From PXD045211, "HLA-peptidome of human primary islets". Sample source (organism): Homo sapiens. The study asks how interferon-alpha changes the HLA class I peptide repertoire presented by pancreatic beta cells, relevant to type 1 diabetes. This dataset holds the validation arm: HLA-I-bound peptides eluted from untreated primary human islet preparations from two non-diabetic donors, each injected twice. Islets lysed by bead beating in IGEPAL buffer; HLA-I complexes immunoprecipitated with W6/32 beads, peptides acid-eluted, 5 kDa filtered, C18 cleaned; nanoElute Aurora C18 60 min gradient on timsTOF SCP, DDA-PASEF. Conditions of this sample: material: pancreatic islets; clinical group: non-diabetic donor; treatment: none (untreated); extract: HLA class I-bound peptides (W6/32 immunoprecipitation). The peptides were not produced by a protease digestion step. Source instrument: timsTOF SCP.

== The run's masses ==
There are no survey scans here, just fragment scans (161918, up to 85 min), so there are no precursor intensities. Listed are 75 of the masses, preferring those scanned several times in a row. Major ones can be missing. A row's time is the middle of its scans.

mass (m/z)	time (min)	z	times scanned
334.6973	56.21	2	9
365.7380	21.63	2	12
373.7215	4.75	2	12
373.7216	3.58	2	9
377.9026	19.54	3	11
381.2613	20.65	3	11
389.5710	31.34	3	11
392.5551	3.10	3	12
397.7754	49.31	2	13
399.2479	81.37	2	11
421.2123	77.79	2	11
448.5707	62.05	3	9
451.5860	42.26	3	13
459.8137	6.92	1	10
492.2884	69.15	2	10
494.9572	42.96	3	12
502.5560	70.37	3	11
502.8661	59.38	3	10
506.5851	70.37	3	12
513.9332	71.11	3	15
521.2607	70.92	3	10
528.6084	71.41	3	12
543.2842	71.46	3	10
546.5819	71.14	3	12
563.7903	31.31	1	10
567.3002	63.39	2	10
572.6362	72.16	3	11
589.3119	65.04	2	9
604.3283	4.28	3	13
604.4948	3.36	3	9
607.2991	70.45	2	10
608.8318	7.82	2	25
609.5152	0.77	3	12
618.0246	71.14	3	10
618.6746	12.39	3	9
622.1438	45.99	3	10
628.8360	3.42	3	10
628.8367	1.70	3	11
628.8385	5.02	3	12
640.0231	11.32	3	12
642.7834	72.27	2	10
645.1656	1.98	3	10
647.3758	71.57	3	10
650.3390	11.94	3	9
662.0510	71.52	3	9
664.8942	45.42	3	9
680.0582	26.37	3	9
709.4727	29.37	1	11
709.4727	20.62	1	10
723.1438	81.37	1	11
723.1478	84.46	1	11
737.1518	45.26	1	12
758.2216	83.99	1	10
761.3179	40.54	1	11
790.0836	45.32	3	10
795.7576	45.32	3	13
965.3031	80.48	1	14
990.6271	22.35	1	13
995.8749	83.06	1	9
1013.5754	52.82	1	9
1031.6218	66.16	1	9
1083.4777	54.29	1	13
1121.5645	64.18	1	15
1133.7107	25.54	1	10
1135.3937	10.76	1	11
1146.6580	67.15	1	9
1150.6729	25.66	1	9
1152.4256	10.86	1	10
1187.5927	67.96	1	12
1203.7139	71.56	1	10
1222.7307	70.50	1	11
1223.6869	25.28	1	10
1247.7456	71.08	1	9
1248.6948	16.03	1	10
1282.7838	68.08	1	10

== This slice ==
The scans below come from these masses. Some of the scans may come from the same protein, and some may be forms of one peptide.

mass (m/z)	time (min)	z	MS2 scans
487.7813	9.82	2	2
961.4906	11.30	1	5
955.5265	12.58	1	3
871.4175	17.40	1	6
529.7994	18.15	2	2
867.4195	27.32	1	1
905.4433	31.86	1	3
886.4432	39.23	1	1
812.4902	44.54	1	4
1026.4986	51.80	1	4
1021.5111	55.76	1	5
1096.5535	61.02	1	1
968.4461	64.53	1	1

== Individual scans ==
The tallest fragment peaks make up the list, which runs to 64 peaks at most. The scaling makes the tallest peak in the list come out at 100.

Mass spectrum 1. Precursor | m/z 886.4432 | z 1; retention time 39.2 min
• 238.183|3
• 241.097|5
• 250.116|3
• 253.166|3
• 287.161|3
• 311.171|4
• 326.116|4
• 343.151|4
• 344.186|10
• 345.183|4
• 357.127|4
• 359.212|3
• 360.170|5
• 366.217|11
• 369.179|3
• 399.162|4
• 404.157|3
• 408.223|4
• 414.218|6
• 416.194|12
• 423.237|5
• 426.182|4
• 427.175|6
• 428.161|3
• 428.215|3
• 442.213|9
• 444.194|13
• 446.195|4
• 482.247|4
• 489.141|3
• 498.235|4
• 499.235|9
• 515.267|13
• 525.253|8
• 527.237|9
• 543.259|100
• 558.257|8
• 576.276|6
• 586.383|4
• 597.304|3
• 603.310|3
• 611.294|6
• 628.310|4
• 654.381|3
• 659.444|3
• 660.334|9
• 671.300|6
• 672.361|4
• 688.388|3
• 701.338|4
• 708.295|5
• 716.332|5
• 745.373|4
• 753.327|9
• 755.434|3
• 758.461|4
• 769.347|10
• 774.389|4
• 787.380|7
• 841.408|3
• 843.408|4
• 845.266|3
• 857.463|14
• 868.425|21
Marked peaks: b3+ at 311.171, y3+ at 344.186, y3+ iso1 at 345.183, a4+ at 414.218, b4+ at 442.213, int(PNMT) at 444.194, a5+ at 515.267, b5-H2O+ at 525.253, b5+ at 543.259, y5-H2O+ at 558.257, y5+ at 576.276, b7+ at 769.347, y7+ at 787.380, parent-H2O+ at 868.425
Ranking:
1. VPNMTPEV, 0.90
Source protein: Cytosolic non-specific dipeptidase (CNDP2, Q96KP4)

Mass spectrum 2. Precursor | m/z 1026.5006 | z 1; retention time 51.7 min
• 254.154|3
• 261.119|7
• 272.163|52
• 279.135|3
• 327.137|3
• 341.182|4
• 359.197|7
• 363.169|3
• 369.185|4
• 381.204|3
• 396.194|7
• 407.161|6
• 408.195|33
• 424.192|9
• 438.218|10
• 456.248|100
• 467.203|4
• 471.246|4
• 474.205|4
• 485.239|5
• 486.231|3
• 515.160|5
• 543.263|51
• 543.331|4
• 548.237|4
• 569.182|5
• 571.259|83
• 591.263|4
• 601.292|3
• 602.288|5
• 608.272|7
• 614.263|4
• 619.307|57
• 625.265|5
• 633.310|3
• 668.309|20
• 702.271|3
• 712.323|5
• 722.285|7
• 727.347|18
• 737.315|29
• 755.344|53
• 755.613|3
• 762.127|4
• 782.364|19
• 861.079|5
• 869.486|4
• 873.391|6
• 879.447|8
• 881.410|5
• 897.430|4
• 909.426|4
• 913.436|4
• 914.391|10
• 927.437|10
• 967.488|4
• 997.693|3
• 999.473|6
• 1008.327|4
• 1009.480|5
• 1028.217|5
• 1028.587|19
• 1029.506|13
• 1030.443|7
Marked peaks: y3-H2O+ at 254.154, y3+ at 272.163, int(YY) at 327.137, y4-H2O+ at 341.182, y4+ at 359.197, b3+ at 408.195, int(PYY) at 424.192, y5+ at 456.248, a4+ at 543.263, b4+ at 571.259, y6-H2O+ at 601.292, int(PYYPS) at 608.272, y6+ at 619.307, b5+ at 668.309, a6+ at 727.347, b6-H2O+ at 737.315, b6+ at 755.344, y7+ at 782.364, y8+ at 879.447, b8+ at 909.426, parent-NH3+ at 1009.480
Ranking:
1. FPYYPSPGV, 0.99
Source protein: Heterochromatin protein 1-binding protein 3 (HP1BP3, Q5SSJ5)

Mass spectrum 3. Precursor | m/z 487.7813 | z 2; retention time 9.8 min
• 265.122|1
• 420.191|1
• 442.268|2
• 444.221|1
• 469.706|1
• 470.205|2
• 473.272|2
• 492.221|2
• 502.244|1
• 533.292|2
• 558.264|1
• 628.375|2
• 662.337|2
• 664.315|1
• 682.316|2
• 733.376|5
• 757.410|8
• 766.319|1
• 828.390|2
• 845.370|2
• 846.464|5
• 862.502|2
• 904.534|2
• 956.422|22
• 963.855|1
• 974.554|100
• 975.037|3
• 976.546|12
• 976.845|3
Marked peaks: b4+ at 442.268, y5+ at 533.292, b6+ at 628.375, y6+ at 662.337, y7+ at 733.376, b7+ at 757.410, y8+ at 846.464, parent+ at 974.554
Ranking:
1. KLAESVEKA, 0.90
Source protein: FACT complex subunit SPT16 (SUPT16H, Q9Y5B9)

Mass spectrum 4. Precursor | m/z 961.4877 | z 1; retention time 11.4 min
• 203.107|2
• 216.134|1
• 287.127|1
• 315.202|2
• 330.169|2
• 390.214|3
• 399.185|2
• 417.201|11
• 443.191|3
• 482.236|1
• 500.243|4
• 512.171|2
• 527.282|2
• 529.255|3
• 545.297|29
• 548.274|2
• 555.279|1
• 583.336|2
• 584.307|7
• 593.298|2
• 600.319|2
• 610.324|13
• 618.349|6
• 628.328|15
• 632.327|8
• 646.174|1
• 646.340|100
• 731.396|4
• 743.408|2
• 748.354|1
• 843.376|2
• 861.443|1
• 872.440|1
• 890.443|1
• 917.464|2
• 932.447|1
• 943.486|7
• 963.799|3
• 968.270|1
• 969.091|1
Marked peaks: a2+ at 203.107, int(SK) at 216.134, int(VSK) at 315.202, b3+ at 330.169, b4-H2O+ at 399.185, b4+ at 417.201, b5-H2O+ at 527.282, b5+ at 545.297, a6+ at 618.349, b6-H2O+ at 628.328, y6+ at 632.327, b6+ at 646.340, y7+ at 731.396, b7+ at 743.408, b8+ at 872.440, parent-H2O+ at 943.486
Ranking:
1. TEVSKTPEA, 0.99
Source protein: Melanoma-associated antigen D2 (MAGED2, Q9UNF1)

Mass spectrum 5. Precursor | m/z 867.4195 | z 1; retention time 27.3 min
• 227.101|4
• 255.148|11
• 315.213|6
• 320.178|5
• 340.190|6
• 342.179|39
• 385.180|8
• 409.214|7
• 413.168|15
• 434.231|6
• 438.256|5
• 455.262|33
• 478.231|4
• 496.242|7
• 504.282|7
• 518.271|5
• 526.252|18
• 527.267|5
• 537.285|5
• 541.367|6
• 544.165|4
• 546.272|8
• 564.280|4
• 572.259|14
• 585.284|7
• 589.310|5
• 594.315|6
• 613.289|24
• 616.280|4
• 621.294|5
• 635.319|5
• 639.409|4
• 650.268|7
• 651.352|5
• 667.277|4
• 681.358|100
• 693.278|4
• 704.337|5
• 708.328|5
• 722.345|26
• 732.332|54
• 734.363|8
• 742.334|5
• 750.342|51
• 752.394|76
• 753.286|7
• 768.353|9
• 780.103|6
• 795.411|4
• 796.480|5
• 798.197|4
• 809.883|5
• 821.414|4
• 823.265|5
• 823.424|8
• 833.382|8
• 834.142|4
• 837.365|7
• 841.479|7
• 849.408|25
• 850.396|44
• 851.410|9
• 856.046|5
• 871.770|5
Marked peaks: int(PE) at 227.101, y2+ at 255.148, int(PEL) at 340.190, y3+ at 342.179, b4+ at 413.168, y4+ at 455.262, b5+ at 526.252, int(PELSH) at 564.280, a6+ at 585.284, b6+ at 613.289, y6+ at 681.358, a7+ at 722.345, b7-H2O+ at 732.332, b7+ at 750.342, y7+ at 752.394, parent-H2O+ at 849.408, parent-NH3+ at 850.396, parent-NH3+ iso1 at 851.410
Ranking:
1. DAPELSHV, 0.99
Source protein: Phosphatidylinositol 4-kinase alpha (PI4KA, P42356)

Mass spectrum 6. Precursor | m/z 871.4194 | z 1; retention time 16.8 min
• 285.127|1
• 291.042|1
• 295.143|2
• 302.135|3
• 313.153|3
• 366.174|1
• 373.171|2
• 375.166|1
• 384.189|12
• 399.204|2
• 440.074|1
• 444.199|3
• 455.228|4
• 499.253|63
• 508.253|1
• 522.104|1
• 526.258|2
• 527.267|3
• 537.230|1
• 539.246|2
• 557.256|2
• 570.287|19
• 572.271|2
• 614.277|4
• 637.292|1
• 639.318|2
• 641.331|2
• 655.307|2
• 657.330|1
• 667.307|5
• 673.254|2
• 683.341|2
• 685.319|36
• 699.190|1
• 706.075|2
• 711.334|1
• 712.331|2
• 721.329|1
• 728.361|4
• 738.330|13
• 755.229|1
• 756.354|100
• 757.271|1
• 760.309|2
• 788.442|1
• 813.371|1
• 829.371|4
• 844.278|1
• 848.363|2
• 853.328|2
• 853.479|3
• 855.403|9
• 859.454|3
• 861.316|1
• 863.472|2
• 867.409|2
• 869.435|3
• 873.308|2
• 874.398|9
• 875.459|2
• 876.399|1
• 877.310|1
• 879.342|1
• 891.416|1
Marked peaks: int(PSQ-H2O) at 295.143, b3+ at 302.135, int(PSQ) at 313.153, b4+ at 373.171, y4-H2O+ at 384.189, y5+ at 499.253, b6-H2O+ at 539.246, b6+ at 557.256, y6+ at 570.287, y7+ at 641.331, a7+ at 657.330, b7-H2O+ at 667.307, b7+ at 685.319, a8+ at 728.361, b8-H2O+ at 738.330, b8+ at 756.354
Ranking:
1. TEAAPSQAP, 0.99
Source protein: Melanoma-associated antigen D2 (MAGED2, Q9UNF1)

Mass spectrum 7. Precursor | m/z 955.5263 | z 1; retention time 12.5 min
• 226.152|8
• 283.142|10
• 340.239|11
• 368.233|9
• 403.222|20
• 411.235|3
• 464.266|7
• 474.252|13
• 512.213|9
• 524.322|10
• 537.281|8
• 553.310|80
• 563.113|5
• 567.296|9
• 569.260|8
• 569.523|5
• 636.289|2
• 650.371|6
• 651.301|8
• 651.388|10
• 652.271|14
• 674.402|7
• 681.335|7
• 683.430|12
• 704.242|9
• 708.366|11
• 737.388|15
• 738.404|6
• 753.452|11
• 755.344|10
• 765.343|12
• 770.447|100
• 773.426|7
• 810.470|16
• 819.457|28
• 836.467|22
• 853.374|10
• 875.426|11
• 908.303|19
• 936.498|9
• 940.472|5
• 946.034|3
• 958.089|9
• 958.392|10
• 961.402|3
Marked peaks: int(PK) at 226.152, b3+ at 283.142, int(PKAA) at 368.233, y4+ at 403.222, b4+ at 411.235, b5-H2O+ at 464.266, y5+ at 474.252, b6+ at 553.310, b7+ at 650.371, b8+ at 737.388, b8+ iso1 at 738.404, y8+ at 770.447, b9-NH3+ at 819.457, b9+ at 836.467
Ranking:
1. GQPKAAPSVT, 0.99
Source protein: Immunoglobulin lambda constant 2 (IGLC2, P0DOY2) (or a close relative)

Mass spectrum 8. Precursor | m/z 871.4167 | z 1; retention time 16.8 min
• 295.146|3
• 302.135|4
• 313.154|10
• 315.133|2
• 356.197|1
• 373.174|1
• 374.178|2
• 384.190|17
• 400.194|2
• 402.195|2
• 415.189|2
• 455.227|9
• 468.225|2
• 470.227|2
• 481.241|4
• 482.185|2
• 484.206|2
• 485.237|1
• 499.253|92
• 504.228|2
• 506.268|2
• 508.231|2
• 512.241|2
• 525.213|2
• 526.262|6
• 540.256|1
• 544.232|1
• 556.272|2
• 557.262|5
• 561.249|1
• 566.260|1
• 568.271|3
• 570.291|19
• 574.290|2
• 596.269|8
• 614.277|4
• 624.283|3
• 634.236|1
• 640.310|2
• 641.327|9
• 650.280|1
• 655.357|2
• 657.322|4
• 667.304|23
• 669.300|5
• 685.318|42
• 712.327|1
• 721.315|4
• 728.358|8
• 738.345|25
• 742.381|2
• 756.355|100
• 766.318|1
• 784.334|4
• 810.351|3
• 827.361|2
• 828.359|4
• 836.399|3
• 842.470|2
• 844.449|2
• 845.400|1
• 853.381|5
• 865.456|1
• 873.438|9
Same precursor as scan 6 and at about the same time. Shared peaks include scan 6's b3+, b4+, b6+, b7+, b8+, y5+, y6+ and y7+.
Marked peaks: int(PSQ-H2O) at 295.146, b3+ at 302.135, int(PSQ) at 313.154, b4+ at 373.174, y4-H2O+ at 384.190, b5+ at 470.227, y5-H2O+ at 481.241, y5+ at 499.253, b6+ at 557.262, y6+ at 570.291, y7+ at 641.327, a7+ at 657.322, b7-H2O+ at 667.304, b7+ at 685.318, a8+ at 728.358, b8-H2O+ at 738.345, b8+ at 756.355
Ranking:
1. TEAAPSQAP, 0.99
Source protein: Melanoma-associated antigen D2 (MAGED2, Q9UNF1)

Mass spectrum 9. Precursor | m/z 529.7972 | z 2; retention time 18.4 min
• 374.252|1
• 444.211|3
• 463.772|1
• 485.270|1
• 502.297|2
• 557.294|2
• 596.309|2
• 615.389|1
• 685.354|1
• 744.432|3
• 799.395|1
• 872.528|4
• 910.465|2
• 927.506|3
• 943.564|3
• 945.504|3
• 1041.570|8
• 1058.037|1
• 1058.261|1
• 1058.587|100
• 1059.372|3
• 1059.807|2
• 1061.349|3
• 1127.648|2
Marked peaks: y3+ at 374.252, b4+ at 444.211, y8-NH3++ at 463.772, y4-NH3+ at 485.270, y4+ at 502.297, b5+ at 557.294, y5+ at 615.389, b6+ at 685.354, y6+ at 744.432, b7+ at 799.395, y7+ at 872.528, b8-NH3+ at 910.465, b8+ at 927.506, y8+ at 943.564, parent+ at 1058.587
Ranking:
1. DAKEIQNKI, 0.99
Source protein: Eukaryotic translation initiation factor 4 gamma 3 (EIF4G3, O43432)

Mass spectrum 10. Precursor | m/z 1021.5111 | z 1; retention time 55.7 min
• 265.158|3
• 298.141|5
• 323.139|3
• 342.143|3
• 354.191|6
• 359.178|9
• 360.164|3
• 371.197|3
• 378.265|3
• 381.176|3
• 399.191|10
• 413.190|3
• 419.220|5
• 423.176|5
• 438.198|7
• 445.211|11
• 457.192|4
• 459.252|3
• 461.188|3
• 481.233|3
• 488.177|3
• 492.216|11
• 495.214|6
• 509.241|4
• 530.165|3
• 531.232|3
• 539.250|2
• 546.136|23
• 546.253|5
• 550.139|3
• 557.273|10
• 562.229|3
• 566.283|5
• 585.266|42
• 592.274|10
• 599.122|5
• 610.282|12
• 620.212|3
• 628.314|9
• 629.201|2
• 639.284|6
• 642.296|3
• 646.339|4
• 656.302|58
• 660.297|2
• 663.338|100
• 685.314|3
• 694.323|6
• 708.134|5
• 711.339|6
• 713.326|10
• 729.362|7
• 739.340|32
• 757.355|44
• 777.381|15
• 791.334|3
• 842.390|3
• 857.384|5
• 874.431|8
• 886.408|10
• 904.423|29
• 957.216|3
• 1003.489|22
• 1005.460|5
Marked peaks: y2+ at 265.158, int(PEA) at 298.141, b3+ at 359.178, int(PEAT) at 399.191, int(PNPE) at 438.198, int(PNPEA) at 509.241, int(PEATF) at 546.253, a5+ at 557.273, y5+ at 566.283, b5+ at 585.266, int(PNPEAT) at 610.282, a6+ at 628.314, b6-NH3+ at 639.284, b6+ at 656.302, y6+ at 663.338, a7+ at 729.362, b7-H2O+ at 739.340, b7+ at 757.355, y7+ at 777.381, y8+ at 874.431, b8-H2O+ at 886.408, b8+ at 904.423, parent-H2O+ at 1003.489
Ranking:
1. FPNPEATFV, 0.99
Source protein: FACT complex subunit SPT16 (SUPT16H, Q9Y5B9)

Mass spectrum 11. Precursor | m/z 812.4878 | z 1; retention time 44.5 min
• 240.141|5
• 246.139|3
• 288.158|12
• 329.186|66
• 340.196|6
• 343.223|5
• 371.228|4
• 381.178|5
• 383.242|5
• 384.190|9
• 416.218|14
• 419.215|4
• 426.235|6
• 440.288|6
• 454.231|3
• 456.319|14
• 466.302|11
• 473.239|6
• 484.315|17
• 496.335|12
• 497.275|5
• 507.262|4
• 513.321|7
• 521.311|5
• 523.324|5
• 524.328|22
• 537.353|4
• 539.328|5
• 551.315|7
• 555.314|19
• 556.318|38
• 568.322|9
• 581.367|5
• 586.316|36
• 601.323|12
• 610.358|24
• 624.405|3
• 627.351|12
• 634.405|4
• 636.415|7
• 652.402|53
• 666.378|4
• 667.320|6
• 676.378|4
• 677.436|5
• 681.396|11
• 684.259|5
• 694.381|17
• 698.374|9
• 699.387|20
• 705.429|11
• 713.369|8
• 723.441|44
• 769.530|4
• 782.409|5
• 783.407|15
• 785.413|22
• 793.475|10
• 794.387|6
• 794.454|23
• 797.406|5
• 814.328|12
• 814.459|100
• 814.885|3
Marked peaks: y4+ at 329.186, int(LLGS) at 371.228, y5+ at 416.218, a5+ at 456.319, b5-H2O+ at 466.302, y6+ at 473.239, b5+ at 484.315, y7-H2O+ at 568.322, b6+ at 581.367, y7+ at 586.316, a7+ at 624.405, b7-H2O+ at 634.405, b7+ at 652.402, y8-H2O+ at 681.396, y8+ at 699.387, b8-H2O+ at 705.429, b8+ at 723.441, parent-H2O+ at 794.454
Ranking:
1. LLLGSPAAA, 0.99
Source protein: Seizure 6-like protein (SEZ6L, Q9BYH1)

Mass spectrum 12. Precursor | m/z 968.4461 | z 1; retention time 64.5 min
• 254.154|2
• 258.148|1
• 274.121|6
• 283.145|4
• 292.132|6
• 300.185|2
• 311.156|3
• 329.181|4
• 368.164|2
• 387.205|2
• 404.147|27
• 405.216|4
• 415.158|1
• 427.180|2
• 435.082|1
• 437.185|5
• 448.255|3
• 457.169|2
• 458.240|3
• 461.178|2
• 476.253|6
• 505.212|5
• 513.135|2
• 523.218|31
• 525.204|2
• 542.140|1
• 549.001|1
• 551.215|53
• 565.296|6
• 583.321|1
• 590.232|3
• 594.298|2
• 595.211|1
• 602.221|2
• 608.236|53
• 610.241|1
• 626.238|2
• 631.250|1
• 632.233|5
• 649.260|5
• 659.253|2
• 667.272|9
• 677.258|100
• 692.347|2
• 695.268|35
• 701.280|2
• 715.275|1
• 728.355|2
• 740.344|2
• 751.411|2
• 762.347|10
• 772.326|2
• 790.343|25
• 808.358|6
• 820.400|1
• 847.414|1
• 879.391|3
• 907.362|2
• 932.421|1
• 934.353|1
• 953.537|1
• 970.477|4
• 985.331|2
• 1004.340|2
Marked peaks: int(GSL) at 258.148, int(FGS-H2O) at 274.121, int(FGS) at 292.132, int(GSLA) at 329.181, int(YFG) at 368.164, b3+ at 404.147, int(FGSL) at 405.216, a4+ at 523.218, b4+ at 551.215, y6+ at 565.296, b5-H2O+ at 590.232, b5+ at 608.236, a6+ at 667.272, b6-H2O+ at 677.258, b6+ at 695.268, y7+ at 728.355, b7-H2O+ at 790.343, b7+ at 808.358, b8+ at 879.391
Ranking:
1. (-17.03)-QEYFGSLAA, 0.99
Source protein: Inosine triphosphate pyrophosphatase (ITPA, Q9BY32)

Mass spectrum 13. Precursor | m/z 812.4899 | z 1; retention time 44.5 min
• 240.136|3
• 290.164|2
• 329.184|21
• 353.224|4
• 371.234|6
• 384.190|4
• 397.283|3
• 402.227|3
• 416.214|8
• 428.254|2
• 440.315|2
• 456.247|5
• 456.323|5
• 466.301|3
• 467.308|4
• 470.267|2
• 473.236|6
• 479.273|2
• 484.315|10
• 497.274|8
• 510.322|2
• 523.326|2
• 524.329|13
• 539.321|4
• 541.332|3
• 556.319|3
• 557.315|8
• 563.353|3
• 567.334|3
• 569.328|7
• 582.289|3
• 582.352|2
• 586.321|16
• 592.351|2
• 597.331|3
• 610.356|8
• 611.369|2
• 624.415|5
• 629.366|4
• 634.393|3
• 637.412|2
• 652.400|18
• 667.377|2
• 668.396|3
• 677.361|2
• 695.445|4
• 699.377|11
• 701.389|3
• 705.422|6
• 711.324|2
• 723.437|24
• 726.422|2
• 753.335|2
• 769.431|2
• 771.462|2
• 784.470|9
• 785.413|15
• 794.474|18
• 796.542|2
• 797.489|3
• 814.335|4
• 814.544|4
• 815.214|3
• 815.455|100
The same precursor as scan 11 and at about the same time. Shared peaks include scan 11's b5+, b7+, b8+, y4+, y5+, y6+ and y7+.
Marked peaks: int(PAA) at 240.136, y4+ at 329.184, int(LLGS) at 371.234, b4+ at 397.283, y5+ at 416.214, a5+ at 456.323, b5-H2O+ at 466.301, y6+ at 473.236, b5+ at 484.315, b6-H2O+ at 563.353, y7+ at 586.321, a7+ at 624.415, b7-H2O+ at 634.393, b7+ at 652.400, a8+ at 695.445, b8-H2O+ at 705.422, b8+ at 723.437, parent-H2O+ at 794.474
Ranking:
1. LLLGSPAAA, 0.99
Source protein: Seizure 6-like protein (SEZ6L, Q9BYH1)

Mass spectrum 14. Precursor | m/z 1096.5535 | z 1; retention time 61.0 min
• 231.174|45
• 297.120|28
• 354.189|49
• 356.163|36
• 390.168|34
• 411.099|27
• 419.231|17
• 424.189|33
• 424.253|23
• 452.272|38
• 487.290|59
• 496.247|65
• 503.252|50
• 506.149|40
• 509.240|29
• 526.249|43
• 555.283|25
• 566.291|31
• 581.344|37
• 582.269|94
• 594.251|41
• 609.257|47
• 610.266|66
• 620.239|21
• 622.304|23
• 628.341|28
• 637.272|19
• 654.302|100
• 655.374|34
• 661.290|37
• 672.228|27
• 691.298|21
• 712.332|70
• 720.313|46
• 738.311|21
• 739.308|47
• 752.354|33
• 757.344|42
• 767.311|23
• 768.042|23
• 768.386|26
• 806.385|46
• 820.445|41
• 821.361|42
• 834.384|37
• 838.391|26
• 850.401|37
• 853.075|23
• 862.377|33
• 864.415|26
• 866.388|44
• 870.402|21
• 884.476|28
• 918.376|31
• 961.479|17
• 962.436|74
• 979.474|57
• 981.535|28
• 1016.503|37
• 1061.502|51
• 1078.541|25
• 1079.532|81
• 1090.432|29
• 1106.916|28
Marked peaks: y2+ at 231.174, b4+ at 424.189, y4+ at 487.290, int(PNWQ) at 526.249, a5+ at 582.269, b5+ at 610.266, int(PNWQQ) at 654.302, b6-H2O+ at 720.313, b6+ at 738.311, a7+ at 838.391, b7+ at 866.388, y7+ at 884.476, b8-H2O+ at 961.479, b8-NH3+ at 962.436, b8+ at 979.474, y8+ at 981.535, parent-H2O+ at 1078.541, parent-NH3+ at 1079.532
Ranking:
1. DPPNWQQLV, 0.99
Source protein: Rho guanine nucleotide exchange factor 12 (ARHGEF12, Q9NZN5)

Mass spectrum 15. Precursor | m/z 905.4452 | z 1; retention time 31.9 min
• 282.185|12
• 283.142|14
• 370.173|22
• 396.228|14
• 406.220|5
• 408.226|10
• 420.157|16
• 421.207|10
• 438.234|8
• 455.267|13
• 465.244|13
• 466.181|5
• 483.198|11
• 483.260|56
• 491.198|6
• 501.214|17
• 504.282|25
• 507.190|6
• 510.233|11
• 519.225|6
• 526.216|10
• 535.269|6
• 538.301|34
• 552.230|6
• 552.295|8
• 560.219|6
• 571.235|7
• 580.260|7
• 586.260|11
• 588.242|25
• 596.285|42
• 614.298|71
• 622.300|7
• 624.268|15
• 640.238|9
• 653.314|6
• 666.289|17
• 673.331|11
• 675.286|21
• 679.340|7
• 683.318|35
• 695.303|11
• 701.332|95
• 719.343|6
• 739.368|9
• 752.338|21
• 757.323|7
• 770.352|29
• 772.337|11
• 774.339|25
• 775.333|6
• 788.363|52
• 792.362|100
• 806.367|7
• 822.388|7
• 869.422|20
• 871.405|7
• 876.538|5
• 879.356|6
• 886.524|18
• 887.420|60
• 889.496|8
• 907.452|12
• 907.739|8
Marked peaks: b3+ at 282.185, int(PAN) at 283.142, int(PANS) at 370.173, b4+ at 396.228, int(NSMS) at 420.157, a5+ at 455.267, b5-H2O+ at 465.244, b5+ at 483.260, int(PANSM) at 501.214, y5+ at 510.233, int(PANSMS) at 588.242, b6-H2O+ at 596.285, b6+ at 614.298, y6+ at 624.268, a7+ at 673.331, b7-H2O+ at 683.318, y7+ at 695.303, b7+ at 701.332, b8-H2O+ at 770.352, y8-H2O+ at 774.339, y8-NH3+ at 775.333, b8+ at 788.363, y8+ at 792.362, parent-H2O+ at 887.420
Ranking:
1. LPANSMSSV, 0.99
Source protein: Rho guanine nucleotide exchange factor 12 (ARHGEF12, Q9NZN5)

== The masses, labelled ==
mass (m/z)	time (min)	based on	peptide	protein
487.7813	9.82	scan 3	KLAESVEKA	SUPT16H
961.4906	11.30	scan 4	TEVSKTPEA	MAGED2
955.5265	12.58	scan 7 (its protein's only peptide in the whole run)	GQPKAAPSVT	IGLC2 (or a close relative) (rests on one peptide)
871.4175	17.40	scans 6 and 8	TEAAPSQAP	MAGED2
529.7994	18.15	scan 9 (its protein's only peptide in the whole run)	DAKEIQNKI	EIF4G3 (rests on one peptide)
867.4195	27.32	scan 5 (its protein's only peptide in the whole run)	DAPELSHV	PI4KA (rests on one peptide)
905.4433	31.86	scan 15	LPANSMSSV	ARHGEF12
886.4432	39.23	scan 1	VPNMTPEV	CNDP2
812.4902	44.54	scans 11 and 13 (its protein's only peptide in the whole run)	LLLGSPAAA	SEZ6L (rests on one peptide)
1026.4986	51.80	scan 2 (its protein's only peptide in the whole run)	FPYYPSPGV	HP1BP3 (rests on one peptide)
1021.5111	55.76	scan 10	FPNPEATFV	SUPT16H
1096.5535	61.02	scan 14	DPPNWQQLV	ARHGEF12
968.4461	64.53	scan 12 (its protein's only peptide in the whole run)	(-17.03)-QEYFGSLAA	ITPA (rests on one peptide)

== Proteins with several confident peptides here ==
- Scans 3 and 10: 2 peptides of FACT complex subunit SPT16 (SUPT16H, Q9Y5B9). These scans cover residues 216-224 and 587-595 of its 1047 residues.
- Scans 4, 6 and 8: 2 peptides of Melanoma-associated antigen D2 (MAGED2, Q9UNF1). These scans cover residues 67-75 and 141-149 of its 606 residues.
- Scans 14 and 15: 2 peptides of Rho guanine nucleotide exchange factor 12 (ARHGEF12, Q9NZN5). These scans cover residues 661-669 and 765-773 of its 1544 residues.